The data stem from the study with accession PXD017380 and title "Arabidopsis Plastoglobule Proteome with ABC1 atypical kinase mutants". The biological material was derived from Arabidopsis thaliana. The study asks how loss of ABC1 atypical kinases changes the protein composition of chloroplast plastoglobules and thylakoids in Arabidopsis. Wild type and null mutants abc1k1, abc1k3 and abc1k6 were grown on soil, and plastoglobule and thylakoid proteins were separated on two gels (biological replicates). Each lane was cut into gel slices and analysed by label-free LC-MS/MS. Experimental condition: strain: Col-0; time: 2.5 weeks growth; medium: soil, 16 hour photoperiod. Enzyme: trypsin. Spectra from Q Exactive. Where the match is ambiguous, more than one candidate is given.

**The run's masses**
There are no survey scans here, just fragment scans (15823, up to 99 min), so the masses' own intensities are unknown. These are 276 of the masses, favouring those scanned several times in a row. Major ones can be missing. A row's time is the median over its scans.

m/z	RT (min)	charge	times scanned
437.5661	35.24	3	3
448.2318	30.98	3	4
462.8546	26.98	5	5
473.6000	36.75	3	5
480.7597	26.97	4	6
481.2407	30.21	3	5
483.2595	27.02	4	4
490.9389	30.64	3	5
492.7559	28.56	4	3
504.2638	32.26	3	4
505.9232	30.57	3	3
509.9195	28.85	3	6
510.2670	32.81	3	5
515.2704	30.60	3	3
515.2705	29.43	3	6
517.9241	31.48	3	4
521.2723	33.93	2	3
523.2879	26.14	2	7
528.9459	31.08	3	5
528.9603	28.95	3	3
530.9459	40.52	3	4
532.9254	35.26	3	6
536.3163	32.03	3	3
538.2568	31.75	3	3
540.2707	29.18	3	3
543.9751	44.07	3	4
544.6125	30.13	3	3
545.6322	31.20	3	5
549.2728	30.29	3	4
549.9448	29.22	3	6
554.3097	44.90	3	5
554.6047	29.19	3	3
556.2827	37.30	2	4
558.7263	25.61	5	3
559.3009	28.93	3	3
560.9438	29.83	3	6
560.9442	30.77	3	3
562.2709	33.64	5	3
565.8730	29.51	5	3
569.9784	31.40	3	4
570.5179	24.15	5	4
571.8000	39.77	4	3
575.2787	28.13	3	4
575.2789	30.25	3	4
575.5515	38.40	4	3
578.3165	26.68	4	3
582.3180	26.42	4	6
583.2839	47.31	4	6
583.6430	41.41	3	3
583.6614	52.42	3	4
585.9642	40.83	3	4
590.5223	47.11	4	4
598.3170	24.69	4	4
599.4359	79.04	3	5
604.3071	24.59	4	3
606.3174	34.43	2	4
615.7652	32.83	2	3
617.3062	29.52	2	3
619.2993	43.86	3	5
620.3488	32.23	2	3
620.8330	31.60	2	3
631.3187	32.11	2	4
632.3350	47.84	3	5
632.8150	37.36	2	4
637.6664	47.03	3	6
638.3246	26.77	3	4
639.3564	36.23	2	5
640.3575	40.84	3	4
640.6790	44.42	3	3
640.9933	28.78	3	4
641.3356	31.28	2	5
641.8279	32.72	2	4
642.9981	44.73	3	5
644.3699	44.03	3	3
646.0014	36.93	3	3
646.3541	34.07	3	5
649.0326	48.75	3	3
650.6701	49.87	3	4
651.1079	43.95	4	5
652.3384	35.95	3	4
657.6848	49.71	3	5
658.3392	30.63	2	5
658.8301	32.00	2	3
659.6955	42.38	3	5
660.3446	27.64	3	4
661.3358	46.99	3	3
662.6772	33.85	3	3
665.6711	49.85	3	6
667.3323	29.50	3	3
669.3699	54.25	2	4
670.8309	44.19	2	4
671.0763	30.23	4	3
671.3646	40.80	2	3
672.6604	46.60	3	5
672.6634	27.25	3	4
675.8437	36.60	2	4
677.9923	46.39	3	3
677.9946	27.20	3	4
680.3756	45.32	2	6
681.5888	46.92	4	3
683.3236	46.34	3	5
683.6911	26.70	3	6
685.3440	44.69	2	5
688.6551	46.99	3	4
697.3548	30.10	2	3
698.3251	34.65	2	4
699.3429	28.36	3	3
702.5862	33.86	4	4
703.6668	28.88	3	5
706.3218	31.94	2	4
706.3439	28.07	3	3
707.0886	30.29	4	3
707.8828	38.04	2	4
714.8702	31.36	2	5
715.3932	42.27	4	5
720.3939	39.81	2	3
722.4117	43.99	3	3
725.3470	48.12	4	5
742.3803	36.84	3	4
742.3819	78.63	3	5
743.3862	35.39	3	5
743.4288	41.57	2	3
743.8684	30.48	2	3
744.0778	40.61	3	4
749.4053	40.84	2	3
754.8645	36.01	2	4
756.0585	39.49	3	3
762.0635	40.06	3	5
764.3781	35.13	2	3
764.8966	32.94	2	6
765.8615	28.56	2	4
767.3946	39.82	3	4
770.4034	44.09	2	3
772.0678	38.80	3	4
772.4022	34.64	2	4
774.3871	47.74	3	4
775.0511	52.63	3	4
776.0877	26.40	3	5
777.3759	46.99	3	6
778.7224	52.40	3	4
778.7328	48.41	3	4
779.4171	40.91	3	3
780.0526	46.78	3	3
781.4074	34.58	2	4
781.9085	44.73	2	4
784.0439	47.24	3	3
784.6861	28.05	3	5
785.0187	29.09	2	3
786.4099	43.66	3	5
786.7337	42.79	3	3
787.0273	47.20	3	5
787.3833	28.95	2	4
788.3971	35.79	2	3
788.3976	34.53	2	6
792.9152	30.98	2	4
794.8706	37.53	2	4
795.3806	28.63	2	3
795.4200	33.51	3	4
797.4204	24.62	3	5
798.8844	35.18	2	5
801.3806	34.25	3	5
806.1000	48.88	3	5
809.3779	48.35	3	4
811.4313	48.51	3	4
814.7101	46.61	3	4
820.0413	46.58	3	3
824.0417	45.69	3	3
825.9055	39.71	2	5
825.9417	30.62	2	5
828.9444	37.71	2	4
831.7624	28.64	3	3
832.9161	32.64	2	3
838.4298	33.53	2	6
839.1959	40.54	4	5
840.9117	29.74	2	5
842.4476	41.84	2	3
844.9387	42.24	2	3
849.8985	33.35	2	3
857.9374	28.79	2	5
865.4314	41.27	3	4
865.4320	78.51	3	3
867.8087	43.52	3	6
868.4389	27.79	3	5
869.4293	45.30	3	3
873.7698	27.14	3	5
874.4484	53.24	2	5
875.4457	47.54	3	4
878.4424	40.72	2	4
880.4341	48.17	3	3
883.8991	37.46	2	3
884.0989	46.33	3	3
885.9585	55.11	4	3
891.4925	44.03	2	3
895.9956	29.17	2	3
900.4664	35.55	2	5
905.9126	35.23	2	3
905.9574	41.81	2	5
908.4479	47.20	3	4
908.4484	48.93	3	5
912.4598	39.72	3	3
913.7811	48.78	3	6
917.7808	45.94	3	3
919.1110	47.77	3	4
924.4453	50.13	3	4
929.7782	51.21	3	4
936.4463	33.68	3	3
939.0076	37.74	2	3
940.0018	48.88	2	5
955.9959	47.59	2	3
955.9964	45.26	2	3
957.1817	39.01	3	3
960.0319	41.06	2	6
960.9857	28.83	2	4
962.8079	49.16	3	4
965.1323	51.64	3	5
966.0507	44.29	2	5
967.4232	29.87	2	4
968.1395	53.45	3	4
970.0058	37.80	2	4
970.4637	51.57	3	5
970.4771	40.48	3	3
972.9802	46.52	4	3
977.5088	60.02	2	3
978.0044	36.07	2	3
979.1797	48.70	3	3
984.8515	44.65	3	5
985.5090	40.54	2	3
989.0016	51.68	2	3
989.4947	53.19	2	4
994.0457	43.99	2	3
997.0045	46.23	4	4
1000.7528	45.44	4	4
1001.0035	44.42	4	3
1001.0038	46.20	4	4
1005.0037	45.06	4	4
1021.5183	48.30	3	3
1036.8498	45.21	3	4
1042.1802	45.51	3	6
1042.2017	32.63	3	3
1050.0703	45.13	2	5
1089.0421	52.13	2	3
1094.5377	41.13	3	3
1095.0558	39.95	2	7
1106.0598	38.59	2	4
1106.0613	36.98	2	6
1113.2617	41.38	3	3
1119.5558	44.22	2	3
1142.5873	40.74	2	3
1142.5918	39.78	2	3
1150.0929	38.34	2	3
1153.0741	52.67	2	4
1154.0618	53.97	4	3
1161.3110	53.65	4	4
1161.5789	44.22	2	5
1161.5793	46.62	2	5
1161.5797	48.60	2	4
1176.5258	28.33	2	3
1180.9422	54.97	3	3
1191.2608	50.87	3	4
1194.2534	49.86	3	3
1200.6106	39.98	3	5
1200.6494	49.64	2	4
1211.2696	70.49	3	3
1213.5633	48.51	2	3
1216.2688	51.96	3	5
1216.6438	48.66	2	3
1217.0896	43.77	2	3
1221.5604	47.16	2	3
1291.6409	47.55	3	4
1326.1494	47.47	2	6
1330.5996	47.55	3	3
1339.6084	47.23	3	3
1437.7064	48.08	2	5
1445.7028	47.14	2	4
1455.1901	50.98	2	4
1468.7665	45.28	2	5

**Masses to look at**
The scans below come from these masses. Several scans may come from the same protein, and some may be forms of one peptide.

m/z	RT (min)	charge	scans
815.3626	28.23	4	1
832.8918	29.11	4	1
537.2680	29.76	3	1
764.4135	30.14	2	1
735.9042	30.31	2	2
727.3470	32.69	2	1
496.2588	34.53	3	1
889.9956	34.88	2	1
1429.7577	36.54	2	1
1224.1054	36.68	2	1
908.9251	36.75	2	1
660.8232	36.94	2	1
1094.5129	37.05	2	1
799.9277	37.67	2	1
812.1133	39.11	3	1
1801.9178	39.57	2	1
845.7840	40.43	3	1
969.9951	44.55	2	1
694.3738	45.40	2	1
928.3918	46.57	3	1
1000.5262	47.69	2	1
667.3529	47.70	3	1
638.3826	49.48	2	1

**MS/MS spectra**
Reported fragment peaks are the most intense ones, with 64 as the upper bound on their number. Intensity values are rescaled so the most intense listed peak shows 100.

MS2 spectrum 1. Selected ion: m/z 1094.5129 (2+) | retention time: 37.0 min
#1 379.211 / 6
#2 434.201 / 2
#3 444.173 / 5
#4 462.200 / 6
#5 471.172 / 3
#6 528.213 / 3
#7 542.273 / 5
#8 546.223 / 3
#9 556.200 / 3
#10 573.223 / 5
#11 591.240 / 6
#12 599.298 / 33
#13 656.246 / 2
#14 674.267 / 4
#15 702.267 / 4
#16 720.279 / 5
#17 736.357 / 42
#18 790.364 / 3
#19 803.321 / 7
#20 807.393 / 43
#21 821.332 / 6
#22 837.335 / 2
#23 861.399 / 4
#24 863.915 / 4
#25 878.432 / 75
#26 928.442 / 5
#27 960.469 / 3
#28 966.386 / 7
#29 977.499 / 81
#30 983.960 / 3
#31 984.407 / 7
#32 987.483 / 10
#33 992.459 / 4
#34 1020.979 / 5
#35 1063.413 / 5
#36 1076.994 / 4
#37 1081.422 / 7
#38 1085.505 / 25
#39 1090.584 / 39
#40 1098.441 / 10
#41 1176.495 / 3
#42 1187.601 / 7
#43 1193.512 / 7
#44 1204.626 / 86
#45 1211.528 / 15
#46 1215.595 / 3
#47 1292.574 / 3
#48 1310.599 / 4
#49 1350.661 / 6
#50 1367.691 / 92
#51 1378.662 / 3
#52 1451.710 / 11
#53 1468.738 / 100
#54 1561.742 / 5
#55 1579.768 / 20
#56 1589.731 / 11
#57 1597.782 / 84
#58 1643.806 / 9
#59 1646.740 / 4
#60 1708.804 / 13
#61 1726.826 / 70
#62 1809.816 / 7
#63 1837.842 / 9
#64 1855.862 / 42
Interpreted peaks: 379.211 [y3]; 542.273 [y4]; 599.298 [y5]; 736.357 [y6]; 807.393 [y7]; 878.432 [y8]; 977.499 [y9]; 1090.584 [y10]; 1204.626 [y11]; 1367.691 [y12]; 1468.738 [y13]; 1597.782 [y14]; 1726.826 [y15]; 863.915 [y15++]; 1855.862 [y16]; 928.442 [y16++]; 992.459 [y17++]; 1020.979 [y18++]; 462.200 [b4]; 591.240 [b5]; 821.332 [b7]; 984.407 [b8]; 1098.441 [b9]; 1211.528 [b10]; 1310.599 [b11]; 1589.731 [b14]; 1646.740 [b15]; 1809.816 [b16]; 790.364 [y7-NH3]; 861.399 [y8-NH3]; 960.469 [y9-NH3]; 1187.601 [y11-NH3]; 1350.661 [y12-NH3]; 1451.710 [y13-NH3]; 1579.768 [y14-H2O]; 1708.804 [y15-H2O]; 1837.842 [y16-H2O]; 983.960 [y17-NH3++]; 803.321 [b7-H2O]; 966.386 [b8-H2O]; 1081.422 [b9-NH3]; 1193.512 [b10-H2O]; 1292.574 [b11-H2O]; 1561.742 [a14]; 1085.505 [precursor-H2O++]; 444.173 [GQEE internal]
Peptide call: FGQEEETYNIVAAHGYFGR
Reliability: very strong
Competing matches: -

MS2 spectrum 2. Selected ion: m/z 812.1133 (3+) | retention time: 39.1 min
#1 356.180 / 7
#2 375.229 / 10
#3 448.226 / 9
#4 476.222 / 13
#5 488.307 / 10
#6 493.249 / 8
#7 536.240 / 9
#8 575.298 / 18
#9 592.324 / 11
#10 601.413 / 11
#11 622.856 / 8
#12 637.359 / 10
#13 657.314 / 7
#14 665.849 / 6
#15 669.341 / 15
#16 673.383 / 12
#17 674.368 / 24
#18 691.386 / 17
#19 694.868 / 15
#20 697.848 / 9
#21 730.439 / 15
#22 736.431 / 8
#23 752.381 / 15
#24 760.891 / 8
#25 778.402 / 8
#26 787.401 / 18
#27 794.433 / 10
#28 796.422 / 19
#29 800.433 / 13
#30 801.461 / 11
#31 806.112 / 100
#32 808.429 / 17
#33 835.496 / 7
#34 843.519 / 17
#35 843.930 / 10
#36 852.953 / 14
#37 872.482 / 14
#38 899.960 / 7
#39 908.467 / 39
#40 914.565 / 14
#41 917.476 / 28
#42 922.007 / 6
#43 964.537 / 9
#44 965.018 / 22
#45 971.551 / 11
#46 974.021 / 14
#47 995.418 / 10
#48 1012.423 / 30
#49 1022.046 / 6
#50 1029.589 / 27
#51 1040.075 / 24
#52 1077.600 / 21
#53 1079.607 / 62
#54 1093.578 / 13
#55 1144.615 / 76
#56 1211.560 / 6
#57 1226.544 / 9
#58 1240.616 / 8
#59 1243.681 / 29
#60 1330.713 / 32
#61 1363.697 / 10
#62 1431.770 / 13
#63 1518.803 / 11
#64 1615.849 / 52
Interpreted peaks: 375.229 [y3]; 488.307 [y4]; 730.439 [y6]; 843.519 [y7]; 914.565 [y8]; 1029.589 [y9]; 1144.615 [y10]; 1243.681 [y11]; 1330.713 [y12]; 665.849 [y12++]; 1431.770 [y13]; 1518.803 [y14]; 1615.849 [y15]; 808.429 [y15++]; 872.482 [y16++]; 922.007 [y17++]; 971.551 [y18++]; 1040.075 [y19++]; 493.249 [b4]; 592.324 [b5]; 691.386 [b6]; 760.891 [b14++]; 796.422 [b15++]; 852.953 [b16++]; 917.476 [b17++]; 974.021 [b18++]; 476.222 [b4-NH3]; 575.298 [b5-NH3]; 673.383 [b6-H2O]; 674.368 [b6-NH3]; 801.461 [b7-H2O]; 637.359 [b12-NH3++]; 694.868 [b13-NH3++]; 752.381 [b14-NH3++]; 787.401 [b15-H2O++]; 843.930 [b16-H2O++]; 908.467 [b17-H2O++]; 965.018 [b18-H2O++]; 1022.046 [b19-NH3++]; 806.112 [precursor-H2O+++]
Peptide call: QNLHVVKPSTSVDDALELLVEK
Reliability: very strong
Competing matches: -

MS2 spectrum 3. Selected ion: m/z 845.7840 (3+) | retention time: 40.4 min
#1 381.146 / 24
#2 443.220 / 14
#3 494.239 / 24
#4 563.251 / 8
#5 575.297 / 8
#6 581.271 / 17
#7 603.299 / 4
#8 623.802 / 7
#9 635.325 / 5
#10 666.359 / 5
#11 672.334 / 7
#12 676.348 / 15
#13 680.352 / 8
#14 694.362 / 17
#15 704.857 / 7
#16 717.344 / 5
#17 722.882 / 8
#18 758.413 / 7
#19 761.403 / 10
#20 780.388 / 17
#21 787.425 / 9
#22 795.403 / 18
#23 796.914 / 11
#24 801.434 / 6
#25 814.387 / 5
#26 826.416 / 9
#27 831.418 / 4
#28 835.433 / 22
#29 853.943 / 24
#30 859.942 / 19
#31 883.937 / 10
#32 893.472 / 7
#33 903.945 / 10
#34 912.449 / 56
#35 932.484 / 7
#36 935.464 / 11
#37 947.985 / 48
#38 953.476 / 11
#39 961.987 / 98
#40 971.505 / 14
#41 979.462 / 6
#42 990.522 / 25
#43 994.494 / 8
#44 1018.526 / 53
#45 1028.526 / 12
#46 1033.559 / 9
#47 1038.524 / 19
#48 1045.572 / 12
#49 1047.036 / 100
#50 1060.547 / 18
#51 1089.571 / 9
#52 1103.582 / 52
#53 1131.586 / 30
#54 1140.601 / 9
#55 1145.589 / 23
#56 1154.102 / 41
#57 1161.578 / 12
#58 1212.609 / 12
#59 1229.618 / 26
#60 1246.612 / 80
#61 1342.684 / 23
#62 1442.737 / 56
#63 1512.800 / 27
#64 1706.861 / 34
Interpreted peaks: 494.239 [b5]; 581.271 [b6]; 694.362 [b7]; 795.403 [b8]; 953.476 [b10]; 704.857 [b15++]; 761.403 [b16++]; 796.914 [b17++]; 883.937 [b18++]; 912.449 [b19++]; 961.987 [b20++]; 1018.526 [b21++]; 1047.036 [b22++]; 1103.582 [b23++]; 1154.102 [b24++]; 676.348 [b7-H2O]; 935.464 [b10-H2O]; 903.945 [b19-NH3++]; 1038.524 [b22-NH3++]; 1145.589 [b24-NH3++]; 666.359 [a7]
Peptide call: GGHELSLTTGNAGGRLAC[Propionamide]GVIGLTPL
Reliability: strong
Competing matches: -

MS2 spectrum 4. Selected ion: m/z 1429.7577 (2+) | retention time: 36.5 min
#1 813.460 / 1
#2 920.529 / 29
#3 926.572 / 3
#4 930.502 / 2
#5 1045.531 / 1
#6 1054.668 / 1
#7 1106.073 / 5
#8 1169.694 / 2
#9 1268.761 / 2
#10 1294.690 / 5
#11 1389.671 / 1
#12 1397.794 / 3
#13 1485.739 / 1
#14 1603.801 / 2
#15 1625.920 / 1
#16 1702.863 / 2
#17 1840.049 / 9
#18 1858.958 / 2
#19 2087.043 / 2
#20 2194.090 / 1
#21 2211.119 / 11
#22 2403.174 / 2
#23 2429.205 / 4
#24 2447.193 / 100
Interpreted peaks: 930.502 [y9]; 1045.531 [y10]; 1389.671 [y13]; 1603.801 [y15]; 1702.863 [y16]; 1858.958 [y18]; 2447.193 [y24]; 2429.205 [y24-H2O]
Peptide call: AVLKGTSDVEGVVTLTQDDSGPTTVNVR
Reliability: strong
Competing matches: -

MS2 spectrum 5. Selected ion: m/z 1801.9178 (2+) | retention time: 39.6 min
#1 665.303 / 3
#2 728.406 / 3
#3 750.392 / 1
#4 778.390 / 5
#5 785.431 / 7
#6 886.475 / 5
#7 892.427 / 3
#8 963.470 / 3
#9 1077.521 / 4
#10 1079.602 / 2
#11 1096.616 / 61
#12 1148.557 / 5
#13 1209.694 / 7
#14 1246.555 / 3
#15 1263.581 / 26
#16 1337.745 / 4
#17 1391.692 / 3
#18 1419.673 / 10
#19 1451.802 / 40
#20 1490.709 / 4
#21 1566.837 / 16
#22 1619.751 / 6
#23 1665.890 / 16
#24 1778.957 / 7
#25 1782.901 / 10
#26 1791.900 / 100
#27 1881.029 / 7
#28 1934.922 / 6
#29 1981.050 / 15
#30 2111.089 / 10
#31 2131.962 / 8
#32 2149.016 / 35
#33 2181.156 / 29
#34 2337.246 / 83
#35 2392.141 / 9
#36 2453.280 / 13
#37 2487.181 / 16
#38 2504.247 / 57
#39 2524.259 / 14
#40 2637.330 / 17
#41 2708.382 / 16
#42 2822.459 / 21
Interpreted peaks: 728.406 [y7]; 785.431 [y8]; 886.475 [y9]; 1096.616 [y11]; 1209.694 [y12]; 1337.745 [y13]; 1451.802 [y14]; 1566.837 [y15]; 1665.890 [y16]; 1778.957 [y17]; 1981.050 [y19]; 2181.156 [y21]; 2337.246 [y23]; 2637.330 [y26]; 2708.382 [y27]; 2822.459 [y28]; 665.303 [b7]; 778.390 [b8]; 892.427 [b9]; 963.470 [b10]; 1077.521 [b11]; 1148.557 [b12]; 1263.581 [b13]; 1419.673 [b15]; 1490.709 [b16]; 1619.751 [b17]; 1934.922 [b20]; 2149.016 [b22]; 2504.247 [b25]; 1079.602 [y11-NH3]; 1246.555 [b13-NH3]; 2131.962 [b22-NH3]; 2487.181 [b25-NH3]; 750.392 [a8]; 1791.900 [precursor-NH3++]
Peptide call: HAGDLGNINANADGVAETTIVDNQIPLTGPNSVVGR at M+3
Reliability: very strong
Competing matches: -

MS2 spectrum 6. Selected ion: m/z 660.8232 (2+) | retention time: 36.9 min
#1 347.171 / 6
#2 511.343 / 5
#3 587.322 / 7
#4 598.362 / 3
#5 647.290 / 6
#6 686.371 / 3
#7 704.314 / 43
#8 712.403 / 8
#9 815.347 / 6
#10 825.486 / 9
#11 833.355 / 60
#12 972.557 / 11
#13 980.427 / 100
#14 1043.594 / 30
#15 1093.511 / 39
Interpreted peaks: 647.290 [y5]; 704.314 [y6]; 833.355 [y7]; 980.427 [y8]; 1093.511 [y9]; 815.347 [y7-H2O]
Peptide call: AGVLFEGGNWDR
Reliability: strong
Competing matches: -

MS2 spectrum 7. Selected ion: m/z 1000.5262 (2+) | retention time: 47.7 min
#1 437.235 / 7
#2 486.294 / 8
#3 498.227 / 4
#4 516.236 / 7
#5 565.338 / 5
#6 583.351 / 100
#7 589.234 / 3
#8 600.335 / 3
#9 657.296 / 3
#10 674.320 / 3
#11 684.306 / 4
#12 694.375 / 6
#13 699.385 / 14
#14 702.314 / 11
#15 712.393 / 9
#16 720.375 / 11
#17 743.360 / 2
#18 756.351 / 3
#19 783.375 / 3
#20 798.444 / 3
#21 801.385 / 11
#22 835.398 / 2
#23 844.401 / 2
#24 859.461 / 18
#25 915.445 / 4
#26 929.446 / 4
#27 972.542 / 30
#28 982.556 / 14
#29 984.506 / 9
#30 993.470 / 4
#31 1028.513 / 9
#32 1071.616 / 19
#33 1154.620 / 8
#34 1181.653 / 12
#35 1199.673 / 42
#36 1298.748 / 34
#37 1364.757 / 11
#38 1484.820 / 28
Interpreted peaks: 486.294 [y4]; 583.351 [y5]; 712.393 [y6]; 859.461 [y7]; 972.542 [y8]; 1071.616 [y9]; 1199.673 [y10]; 600.335 [y10++]; 1298.748 [y11]; 1484.820 [y12]; 516.236 [b5]; 702.314 [b6]; 801.385 [b7]; 929.446 [b8]; 1028.513 [b9]; 565.338 [y5-H2O]; 694.375 [y6-H2O]; 1181.653 [y10-H2O]; 798.444 [y13-H2O++]; 498.227 [b5-H2O]; 684.306 [b6-H2O]; 783.375 [b7-H2O]; 674.320 [a6]
Peptide call: ALDSEWVQVIFEPPEIK
Reliability: very strong
Competing matches: -

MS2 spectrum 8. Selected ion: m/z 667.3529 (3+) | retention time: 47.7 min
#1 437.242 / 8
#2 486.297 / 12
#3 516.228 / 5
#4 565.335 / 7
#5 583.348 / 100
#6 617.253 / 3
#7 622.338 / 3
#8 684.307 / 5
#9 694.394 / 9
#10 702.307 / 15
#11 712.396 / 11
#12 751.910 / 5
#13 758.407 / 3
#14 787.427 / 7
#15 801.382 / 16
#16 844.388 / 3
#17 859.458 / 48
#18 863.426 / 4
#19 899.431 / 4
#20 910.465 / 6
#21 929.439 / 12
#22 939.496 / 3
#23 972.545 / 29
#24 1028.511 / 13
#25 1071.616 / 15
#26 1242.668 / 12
The same neutral mass as scan 7, in a different charge state and at about the same time. The peaks in common include scan 7's b8, b9, y4, y5, y6, y7, y8 and y9.
Interpreted peaks: 486.297 [y4]; 583.348 [y5]; 712.396 [y6]; 859.458 [y7]; 972.545 [y8]; 1071.616 [y9]; 516.228 [b5]; 702.307 [b6]; 801.382 [b7]; 929.439 [b8]; 1028.511 [b9]; 565.335 [y5-H2O]; 684.307 [b6-H2O]; 437.242 [PPEI internal]
Peptide call: ALDSEWVQVIFEPPEIK
Reliability: very strong
Competing matches: -

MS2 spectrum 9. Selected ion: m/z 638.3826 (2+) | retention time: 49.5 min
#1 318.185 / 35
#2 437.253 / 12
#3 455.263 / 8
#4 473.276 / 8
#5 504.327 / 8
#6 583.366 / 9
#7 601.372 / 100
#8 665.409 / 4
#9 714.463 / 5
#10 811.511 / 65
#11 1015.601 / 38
Interpreted peaks: 504.327 [y4]; 601.372 [y5]; 714.463 [y6]; 811.511 [y7]; 1015.601 [y9]; 318.185 [b3]; 665.409 [PLPPFL internal]
Peptide call: FLGFPLPPFLK
Reliability: very strong
Competing matches: -

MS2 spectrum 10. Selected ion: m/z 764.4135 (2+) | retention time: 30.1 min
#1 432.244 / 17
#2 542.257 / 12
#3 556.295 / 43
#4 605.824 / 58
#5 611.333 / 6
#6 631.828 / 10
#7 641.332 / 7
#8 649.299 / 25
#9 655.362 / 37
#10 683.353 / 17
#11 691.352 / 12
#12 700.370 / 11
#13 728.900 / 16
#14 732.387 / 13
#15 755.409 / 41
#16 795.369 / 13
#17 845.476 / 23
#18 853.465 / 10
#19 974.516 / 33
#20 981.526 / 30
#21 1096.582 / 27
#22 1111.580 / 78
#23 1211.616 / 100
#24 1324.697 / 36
Interpreted peaks: 432.244 [y4]; 732.387 [y6]; 845.476 [y7]; 974.516 [y8]; 1111.580 [y9]; 556.295 [y9++]; 605.824 [y10++]; 655.362 [y11++]; 728.900 [y12++]; 683.353 [b6]; 1096.582 [b9]; 1211.616 [b10]; 1324.697 [b11]; 691.352 [b12++]; 755.409 [precursor-H2O++]
Peptide call: AFVVHELK[Carbamidomethyl]DDLGK
Reliability: moderate
Competing matches: AFVVHELKD[Carbamidomethyl]DLGK (very weak)
The peaks do not settle the modification site.

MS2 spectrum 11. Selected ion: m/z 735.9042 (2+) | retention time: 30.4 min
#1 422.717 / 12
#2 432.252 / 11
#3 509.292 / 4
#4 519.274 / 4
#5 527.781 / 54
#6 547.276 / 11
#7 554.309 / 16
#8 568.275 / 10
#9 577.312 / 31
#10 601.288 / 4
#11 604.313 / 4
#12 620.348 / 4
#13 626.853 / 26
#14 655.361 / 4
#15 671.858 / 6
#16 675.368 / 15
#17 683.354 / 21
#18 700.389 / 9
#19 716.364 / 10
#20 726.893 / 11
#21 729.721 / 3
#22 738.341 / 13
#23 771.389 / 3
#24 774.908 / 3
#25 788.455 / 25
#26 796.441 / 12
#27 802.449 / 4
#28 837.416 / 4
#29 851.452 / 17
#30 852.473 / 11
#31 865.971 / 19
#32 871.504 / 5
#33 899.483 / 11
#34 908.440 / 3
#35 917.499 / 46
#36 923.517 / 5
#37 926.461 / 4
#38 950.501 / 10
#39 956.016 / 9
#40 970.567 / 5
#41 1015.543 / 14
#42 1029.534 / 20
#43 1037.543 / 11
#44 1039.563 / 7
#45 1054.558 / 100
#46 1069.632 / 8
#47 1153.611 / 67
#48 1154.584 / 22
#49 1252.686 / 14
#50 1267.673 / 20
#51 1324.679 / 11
Interpreted peaks: 432.252 [y4]; 547.276 [y5]; 675.368 [y6]; 788.455 [y7]; 917.499 [y8]; 1054.558 [y9]; 527.781 [y9++]; 1153.611 [y10]; 577.312 [y10++]; 1252.686 [y11]; 626.853 [y11++]; 700.389 [y12++]; 554.309 [b5]; 683.354 [b6]; 796.441 [b7]; 1039.563 [b9]; 1154.584 [b10]; 1267.673 [b11]; 1324.679 [b12]; 899.483 [y8-H2O]; 1037.543 [y9-NH3]; 519.274 [y9-NH3++]; 655.361 [a6]; 726.893 [precursor-H2O++]
Peptide call: AFVVHELKDDLGK
Reliability: very strong
Competing matches: -

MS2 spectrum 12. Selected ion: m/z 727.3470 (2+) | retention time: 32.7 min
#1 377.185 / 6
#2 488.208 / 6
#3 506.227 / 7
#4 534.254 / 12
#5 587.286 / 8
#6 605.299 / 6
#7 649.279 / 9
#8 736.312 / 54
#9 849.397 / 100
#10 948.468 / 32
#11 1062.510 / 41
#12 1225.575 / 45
Interpreted peaks: 534.254 [y4]; 649.279 [y5]; 736.312 [y6]; 849.397 [y7]; 948.468 [y8]; 1062.510 [y9]; 1225.575 [y10]; 506.227 [b4]; 605.299 [b5]; 587.286 [b5-H2O]; 377.185 [VYN internal]
Peptide call: EVYNVLSDEETR
Reliability: very strong
Competing matches: -

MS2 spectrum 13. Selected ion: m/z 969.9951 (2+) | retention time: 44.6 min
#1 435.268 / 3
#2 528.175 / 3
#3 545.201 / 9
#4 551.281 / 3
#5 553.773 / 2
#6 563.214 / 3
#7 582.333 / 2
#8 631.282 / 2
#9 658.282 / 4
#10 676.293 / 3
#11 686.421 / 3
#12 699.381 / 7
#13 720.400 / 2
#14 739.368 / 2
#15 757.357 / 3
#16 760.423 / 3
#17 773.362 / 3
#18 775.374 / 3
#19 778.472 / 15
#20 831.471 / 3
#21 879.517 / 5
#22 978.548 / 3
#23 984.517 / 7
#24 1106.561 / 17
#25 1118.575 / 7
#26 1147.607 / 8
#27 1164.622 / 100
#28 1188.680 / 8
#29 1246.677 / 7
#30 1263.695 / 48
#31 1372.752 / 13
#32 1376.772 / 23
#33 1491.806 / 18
Interpreted peaks: 435.268 [y3]; 582.333 [y4]; 778.472 [y6]; 879.517 [y7]; 1164.622 [y10]; 1263.695 [y11]; 1376.772 [y12]; 1491.806 [y13]; 563.214 [b5]; 676.293 [b6]; 775.374 [b7]; 1147.607 [y10-NH3]; 1246.677 [y11-NH3]; 545.201 [b5-H2O]; 658.282 [b6-H2O]; 757.357 [b7-H2O]
Peptide call: EGNFDLVGNNTPVFFIR
Reliability: very strong
Competing matches: -

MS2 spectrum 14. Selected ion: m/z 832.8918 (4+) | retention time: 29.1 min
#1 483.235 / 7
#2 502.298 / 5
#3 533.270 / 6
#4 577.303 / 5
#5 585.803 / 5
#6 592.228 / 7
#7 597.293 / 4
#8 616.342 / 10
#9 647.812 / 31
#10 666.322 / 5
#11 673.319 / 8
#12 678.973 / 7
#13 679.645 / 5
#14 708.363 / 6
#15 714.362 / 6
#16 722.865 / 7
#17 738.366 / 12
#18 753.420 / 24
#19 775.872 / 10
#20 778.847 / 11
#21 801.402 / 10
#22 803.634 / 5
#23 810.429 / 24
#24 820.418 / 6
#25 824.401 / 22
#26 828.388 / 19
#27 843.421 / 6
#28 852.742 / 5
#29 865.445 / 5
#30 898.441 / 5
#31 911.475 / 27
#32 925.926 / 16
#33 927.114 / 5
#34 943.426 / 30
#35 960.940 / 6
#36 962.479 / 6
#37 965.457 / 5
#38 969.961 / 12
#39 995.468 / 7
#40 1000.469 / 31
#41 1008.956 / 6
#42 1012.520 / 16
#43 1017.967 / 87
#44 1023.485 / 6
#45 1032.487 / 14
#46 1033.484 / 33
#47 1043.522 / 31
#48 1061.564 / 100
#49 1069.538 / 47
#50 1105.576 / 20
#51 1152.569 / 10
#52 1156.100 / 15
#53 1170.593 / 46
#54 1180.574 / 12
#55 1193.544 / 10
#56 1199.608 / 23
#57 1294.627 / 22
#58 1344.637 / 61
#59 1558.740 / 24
Interpreted peaks: 502.298 [y4]; 616.342 [y5]; 810.429 [y7]; 911.475 [y8]; 1012.520 [y9]; 1069.538 [y10]; 1170.593 [y11]; 585.803 [y11++]; 1344.637 [y12]; 1558.740 [y14]; 925.926 [y16++]; 1017.967 [y18++]; 678.973 [y18+++]; 927.114 [y25+++]; 1000.469 [y27+++]; 1033.484 [y28+++]; 1043.522 [b10]; 1180.574 [b11]; 1294.627 [b12]; 647.812 [b12++]; 943.426 [b17++]; 1152.569 [y11-H2O]; 960.940 [y17-NH3++]; 1008.956 [y18-H2O++]; 828.388 [precursor-H2O++++]; 592.228 [PSYED internal]
Peptide call: TEVGYSHGIVHNPSYEDVC[Propionamide]TGTTGHNEVVR
Reliability: strong
Competing matches: -

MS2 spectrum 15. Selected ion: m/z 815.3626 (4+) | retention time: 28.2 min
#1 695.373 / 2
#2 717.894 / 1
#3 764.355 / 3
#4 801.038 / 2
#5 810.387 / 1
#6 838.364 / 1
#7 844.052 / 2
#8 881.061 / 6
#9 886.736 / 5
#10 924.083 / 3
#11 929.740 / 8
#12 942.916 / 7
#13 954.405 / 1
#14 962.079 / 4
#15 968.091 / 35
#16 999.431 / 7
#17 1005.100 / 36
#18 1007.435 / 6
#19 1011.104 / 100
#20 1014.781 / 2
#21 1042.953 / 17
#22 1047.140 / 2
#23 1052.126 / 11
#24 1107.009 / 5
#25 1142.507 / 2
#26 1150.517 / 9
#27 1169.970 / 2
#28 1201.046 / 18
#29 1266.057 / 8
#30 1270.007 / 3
Interpreted peaks: 695.373 [y6]; 810.387 [y7]; 764.355 [y13++]; 942.916 [y16++]; 1007.435 [y17++]; 1042.953 [y18++]; 1107.009 [y19++]; 1150.517 [y20++]; 1201.046 [y21++]; 801.038 [y21+++]; 844.052 [y22+++]; 886.736 [y23+++]; 929.740 [y24+++]; 968.091 [y25+++]; 1011.104 [y26+++]
Peptide call: NIEDEQETSKAENNETERESDDSNLSFK
Reliability: very strong
Competing matches: -

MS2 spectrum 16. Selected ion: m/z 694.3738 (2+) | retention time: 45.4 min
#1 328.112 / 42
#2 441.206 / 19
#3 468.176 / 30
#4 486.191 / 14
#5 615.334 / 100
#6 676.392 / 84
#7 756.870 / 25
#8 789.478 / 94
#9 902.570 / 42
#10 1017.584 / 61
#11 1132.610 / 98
Interpreted peaks: 676.392 [y6]; 789.478 [y7]; 902.570 [y8]; 1017.584 [y9]; 1132.610 [y10]; 615.334 [y11++]; 486.191 [b5]; 468.176 [b5-H2O]
Peptide call: TGPDDLIS[Formyl]TLLSK
Reliability: very weak
Competing matches: TGPDDLISTLLS[Formyl]K (very weak); TGPDDLIST[Formyl]LLSK (very weak)
The peaks do not settle the modification site.

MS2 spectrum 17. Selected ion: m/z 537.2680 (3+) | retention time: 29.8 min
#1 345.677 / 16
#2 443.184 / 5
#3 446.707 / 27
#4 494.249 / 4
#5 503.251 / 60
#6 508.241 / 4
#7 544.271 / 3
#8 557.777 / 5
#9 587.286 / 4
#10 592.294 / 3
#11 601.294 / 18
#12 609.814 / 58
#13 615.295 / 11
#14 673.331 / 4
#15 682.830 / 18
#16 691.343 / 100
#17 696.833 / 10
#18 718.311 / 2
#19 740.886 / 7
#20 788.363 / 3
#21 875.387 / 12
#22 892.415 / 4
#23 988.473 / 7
Interpreted peaks: 345.677 [y5++]; 892.415 [y7]; 446.707 [y7++]; 503.251 [y8++]; 609.814 [y10++]; 691.343 [y11++]; 740.886 [y12++]; 673.331 [y5-NH3]; 788.363 [y6-NH3]; 875.387 [y7-NH3]; 988.473 [y8-NH3]; 494.249 [y8-H2O++]; 544.271 [y9-NH3++]; 601.294 [y10-NH3++]; 682.830 [y11-NH3++]; 587.286 [b5-H2O]
Peptide call: EVYNVLSDEETRR
Reliability: very strong
Competing matches: -

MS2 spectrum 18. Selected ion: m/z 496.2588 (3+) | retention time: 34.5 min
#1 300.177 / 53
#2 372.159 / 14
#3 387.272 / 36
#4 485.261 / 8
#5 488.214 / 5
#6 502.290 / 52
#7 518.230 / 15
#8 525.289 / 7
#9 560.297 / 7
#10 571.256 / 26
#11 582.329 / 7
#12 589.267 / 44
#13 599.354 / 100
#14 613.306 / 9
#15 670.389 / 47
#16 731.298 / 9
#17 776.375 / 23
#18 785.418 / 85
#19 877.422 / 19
Interpreted peaks: 387.272 [y3]; 599.354 [y5]; 300.177 [y5++]; 670.389 [y6]; 785.418 [y7]; 518.230 [b4]; 589.267 [b5]; 582.329 [y5-NH3]; 372.159 [b3-H2O]; 571.256 [b5-H2O]
Peptide call: EM[Oxidation]IQAIDAPDIVR
Reliability: very strong
Competing matches: -

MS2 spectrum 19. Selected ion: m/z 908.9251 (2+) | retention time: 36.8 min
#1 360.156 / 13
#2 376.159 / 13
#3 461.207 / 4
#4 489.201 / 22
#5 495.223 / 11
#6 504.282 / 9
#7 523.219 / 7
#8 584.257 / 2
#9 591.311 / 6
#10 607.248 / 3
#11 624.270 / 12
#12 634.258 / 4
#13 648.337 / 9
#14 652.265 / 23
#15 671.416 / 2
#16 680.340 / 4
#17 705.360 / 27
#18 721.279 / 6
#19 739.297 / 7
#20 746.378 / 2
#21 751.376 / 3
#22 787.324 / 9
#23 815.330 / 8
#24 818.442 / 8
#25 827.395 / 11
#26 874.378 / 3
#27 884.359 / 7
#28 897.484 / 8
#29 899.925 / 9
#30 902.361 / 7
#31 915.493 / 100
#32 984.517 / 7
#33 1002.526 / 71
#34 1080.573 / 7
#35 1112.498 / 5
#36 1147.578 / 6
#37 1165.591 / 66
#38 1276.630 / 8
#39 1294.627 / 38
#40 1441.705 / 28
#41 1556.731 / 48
Interpreted peaks: 504.282 [y6]; 591.311 [y7]; 648.337 [y8]; 705.360 [y9]; 818.442 [y10]; 915.493 [y11]; 1002.526 [y12]; 1165.591 [y13]; 1294.627 [y14]; 1441.705 [y15]; 1556.731 [y16]; 827.395 [y17++]; 523.219 [b4]; 652.265 [b5]; 815.330 [b6]; 902.361 [b7]; 1112.498 [b9]; 897.484 [y11-H2O]; 984.517 [y12-H2O]; 1147.578 [y13-H2O]; 1276.630 [y14-H2O]; 634.258 [b5-H2O]; 884.359 [b7-H2O]; 495.223 [a4]; 624.270 [a5]; 899.925 [precursor-H2O++]; 360.156 [PDF internal]; 489.201 [PDFE internal]; 739.297 [PDFEYS internal]
Peptide call: YPDFEYSPLGGSGAGTAK
Reliability: very strong
Competing matches: -

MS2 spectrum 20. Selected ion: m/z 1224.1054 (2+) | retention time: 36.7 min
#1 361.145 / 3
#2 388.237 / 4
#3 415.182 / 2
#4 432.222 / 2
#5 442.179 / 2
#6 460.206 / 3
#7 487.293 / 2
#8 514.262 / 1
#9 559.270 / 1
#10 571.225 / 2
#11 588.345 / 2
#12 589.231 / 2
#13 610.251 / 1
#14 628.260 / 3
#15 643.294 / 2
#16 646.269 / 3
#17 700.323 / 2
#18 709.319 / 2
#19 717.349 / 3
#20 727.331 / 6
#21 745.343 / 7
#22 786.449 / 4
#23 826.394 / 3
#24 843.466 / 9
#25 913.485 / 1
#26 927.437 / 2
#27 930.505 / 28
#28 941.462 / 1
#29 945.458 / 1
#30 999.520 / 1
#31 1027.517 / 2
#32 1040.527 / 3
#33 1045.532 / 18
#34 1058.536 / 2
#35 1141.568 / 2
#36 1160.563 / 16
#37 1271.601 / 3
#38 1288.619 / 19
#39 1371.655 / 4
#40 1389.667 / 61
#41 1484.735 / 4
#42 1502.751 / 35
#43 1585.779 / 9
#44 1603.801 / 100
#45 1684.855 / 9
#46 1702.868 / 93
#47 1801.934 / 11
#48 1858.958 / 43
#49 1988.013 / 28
Compared with scan 4, this peptide measures about 411.30 Da lighter. The peaks in common include scan 4's y9, y10, y13, y15, y16 and y18.
Interpreted peaks: 588.345 [y5]; 786.449 [y7]; 843.466 [y8]; 930.505 [y9]; 1045.532 [y10]; 1160.563 [y11]; 1288.619 [y12]; 1389.667 [y13]; 1502.751 [y14]; 1603.801 [y15]; 1702.868 [y16]; 1801.934 [y17]; 1858.958 [y18]; 1988.013 [y19]; 460.206 [b5]; 646.269 [b7]; 745.343 [b8]; 945.458 [b10]; 1058.536 [b11]; 913.485 [y9-NH3]; 1027.517 [y10-H2O]; 1271.601 [y12-NH3]; 1371.655 [y13-H2O]; 1484.735 [y14-H2O]; 1585.779 [y15-H2O]; 1684.855 [y16-H2O]; 628.260 [b7-H2O]; 727.331 [b8-H2O]; 826.394 [b9-H2O]; 927.437 [b10-H2O]; 1040.527 [b11-H2O]; 1141.568 [b12-H2O]; 717.349 [a8]
Peptide call: GTSDVEGVVTLTQDDSGPTTVNVR
Reliability: very strong
Competing matches: -

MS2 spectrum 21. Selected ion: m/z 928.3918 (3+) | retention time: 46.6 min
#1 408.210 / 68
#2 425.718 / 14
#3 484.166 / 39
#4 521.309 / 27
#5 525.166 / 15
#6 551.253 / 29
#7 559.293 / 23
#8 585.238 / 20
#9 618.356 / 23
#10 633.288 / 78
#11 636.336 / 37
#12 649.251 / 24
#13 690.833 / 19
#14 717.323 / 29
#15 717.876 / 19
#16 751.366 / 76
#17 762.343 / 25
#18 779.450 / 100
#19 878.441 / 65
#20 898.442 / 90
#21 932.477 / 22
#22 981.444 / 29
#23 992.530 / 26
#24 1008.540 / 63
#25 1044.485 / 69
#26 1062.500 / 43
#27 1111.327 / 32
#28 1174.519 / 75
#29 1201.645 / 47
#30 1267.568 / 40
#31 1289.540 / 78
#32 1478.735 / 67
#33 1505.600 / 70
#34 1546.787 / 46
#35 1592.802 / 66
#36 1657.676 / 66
Interpreted peaks: 521.309 [y4]; 636.336 [y5]; 751.366 [y6]; 898.442 [y7]; 1174.519 [y9]; 1289.540 [y10]; 1505.600 [y12]; 649.251 [b6]; 762.343 [b7]; 1062.500 [b10]; 484.166 [b5-H2O]; 1044.485 [b10-H2O]; 525.166 [M[Oxidation]FDD internal]
Peptide call: EAEDGFLSNVSEDTDEM[Oxidation]FDDLFNK
Reliability: strong
Competing matches: -

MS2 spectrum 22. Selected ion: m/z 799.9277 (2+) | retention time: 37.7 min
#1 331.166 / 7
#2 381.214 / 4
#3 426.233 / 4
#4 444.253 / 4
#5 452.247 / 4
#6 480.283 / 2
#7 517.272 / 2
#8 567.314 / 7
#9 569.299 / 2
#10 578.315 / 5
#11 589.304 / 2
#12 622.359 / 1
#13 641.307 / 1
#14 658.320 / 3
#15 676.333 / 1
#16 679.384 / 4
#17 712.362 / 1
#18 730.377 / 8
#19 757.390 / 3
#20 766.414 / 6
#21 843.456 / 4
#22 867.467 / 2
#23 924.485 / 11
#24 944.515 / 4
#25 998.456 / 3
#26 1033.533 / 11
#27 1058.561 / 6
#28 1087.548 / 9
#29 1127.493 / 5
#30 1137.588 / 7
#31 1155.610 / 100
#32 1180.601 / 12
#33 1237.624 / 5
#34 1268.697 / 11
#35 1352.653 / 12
Interpreted peaks: 381.214 [y3]; 480.283 [y4]; 567.314 [y5]; 730.377 [y6]; 843.456 [y7]; 944.515 [y8]; 1058.561 [y9]; 1155.610 [y10]; 578.315 [y10++]; 1268.697 [y11]; 331.166 [b3]; 444.253 [b4]; 712.362 [y6-H2O]; 1137.588 [y10-H2O]; 569.299 [y10-H2O++]; 426.233 [b4-H2O]; 589.304 [PNTLY internal]; 676.333 [PNTLYS internal]
Peptide call: TTQLPNTLYSVSFK
Reliability: very strong
Competing matches: -

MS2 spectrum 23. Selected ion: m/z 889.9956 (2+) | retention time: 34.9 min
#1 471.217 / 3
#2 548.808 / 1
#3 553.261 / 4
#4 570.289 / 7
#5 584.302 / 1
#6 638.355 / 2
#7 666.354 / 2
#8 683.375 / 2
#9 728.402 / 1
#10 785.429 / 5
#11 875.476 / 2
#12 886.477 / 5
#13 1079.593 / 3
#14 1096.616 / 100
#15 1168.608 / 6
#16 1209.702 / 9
Interpreted peaks: 728.402 [y7]; 785.429 [y8]; 886.477 [y9]; 1096.616 [y11]; 548.808 [y11++]; 1209.702 [y12]; 570.289 [b5]; 683.375 [b6]; 1079.593 [y11-NH3]; 553.261 [b5-NH3]; 666.354 [b6-NH3]
Peptide call: IVDNQIPLTGPNSVVGR
Reliability: strong
Competing matches: -

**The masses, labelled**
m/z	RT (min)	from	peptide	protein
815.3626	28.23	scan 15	NIEDEQETSKAENNETERESDDSNLSFK	ndhS
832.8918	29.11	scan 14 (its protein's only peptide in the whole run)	TEVGYSHGIVHNPSYEDVC[Propionamide]TGTTGHNEVVR	MSR4 (rests on one peptide)
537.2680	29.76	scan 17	EVYNVLSDEETRR	ndhT
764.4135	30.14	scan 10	AFVVHELK[Carbamidomethyl]DDLGK (uncertain)	CSD2, if the peptide is right
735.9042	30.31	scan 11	AFVVHELKDDLGK	CSD2
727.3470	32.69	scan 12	EVYNVLSDEETR	ndhT
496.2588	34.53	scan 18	EM[Oxidation]IQAIDAPDIVR	PAP8
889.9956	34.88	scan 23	IVDNQIPLTGPNSVVGR	CSD2
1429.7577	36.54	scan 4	AVLKGTSDVEGVVTLTQDDSGPTTVNVR	CSD2
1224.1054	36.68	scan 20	GTSDVEGVVTLTQDDSGPTTVNVR	CSD2
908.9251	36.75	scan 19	YPDFEYSPLGGSGAGTAK	Uncharacterized protein (A0A654GDA3)
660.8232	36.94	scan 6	AGVLFEGGNWDR	ndhS
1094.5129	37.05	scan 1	FGQEEETYNIVAAHGYFGR	psbA
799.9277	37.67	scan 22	TTQLPNTLYSVSFK	Uncharacterized protein (A0A654GDA3)
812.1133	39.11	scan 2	QNLHVVKPSTSVDDALELLVEK	CBSX2
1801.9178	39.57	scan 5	HAGDLGNINANADGVAETTIVDNQIPLTGPNSVVGR at M+3	CSD2
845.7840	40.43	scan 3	GGHELSLTTGNAGGRLAC[Propionamide]GVIGLTPL	CSD2
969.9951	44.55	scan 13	EGNFDLVGNNTPVFFIR	CAT3
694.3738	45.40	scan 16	TGPDDLIS[Formyl]TLLSK (site uncertain)	PAP8
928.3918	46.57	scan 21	EAEDGFLSNVSEDTDEM[Oxidation]FDDLFNK	IJ
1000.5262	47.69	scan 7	ALDSEWVQVIFEPPEIK	PAP8
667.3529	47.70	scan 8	ALDSEWVQVIFEPPEIK	PAP8
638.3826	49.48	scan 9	FLGFPLPPFLK	Uncharacterized protein (A0A654GDA3)

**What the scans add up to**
- Scans 3, 4, 5, 11, 20 and 23: 6 peptides of Superoxide dismutase [Cu-Zn] 2, chloroplastic (CSD2, O78310). These scans cover residues 69-96 and 142-216 of its 216 residues. Scan 10 may belong here too.
- Scans 6 and 15: 2 peptides of NAD(P)H-quinone oxidoreductase subunit S, chloroplastic (ndhS, Q9T0A4). These scans cover residues 78-105 and 199-210 of its 250 residues.
- Scans 7, 8, 16 and 18: 3 peptides of Probable plastid-lipid-associated protein 8, chloroplastic (PAP8, Q941D3). These scans cover residues 63-75, 146-158 and 181-197 of its 239 residues.
- Scans 9, 19 and 22: 3 peptides of Uncharacterized protein (At5g62140, A0A654GDA3). These scans cover residues 44-57, 69-86 and 120-130 of its 241 residues.
- Scans 12 and 17: 2 peptides of NAD(P)H-quinone oxidoreductase subunit T, chloroplastic (ndhT, Q9SMS0). These scans cover residues 154-166 of its 249 residues.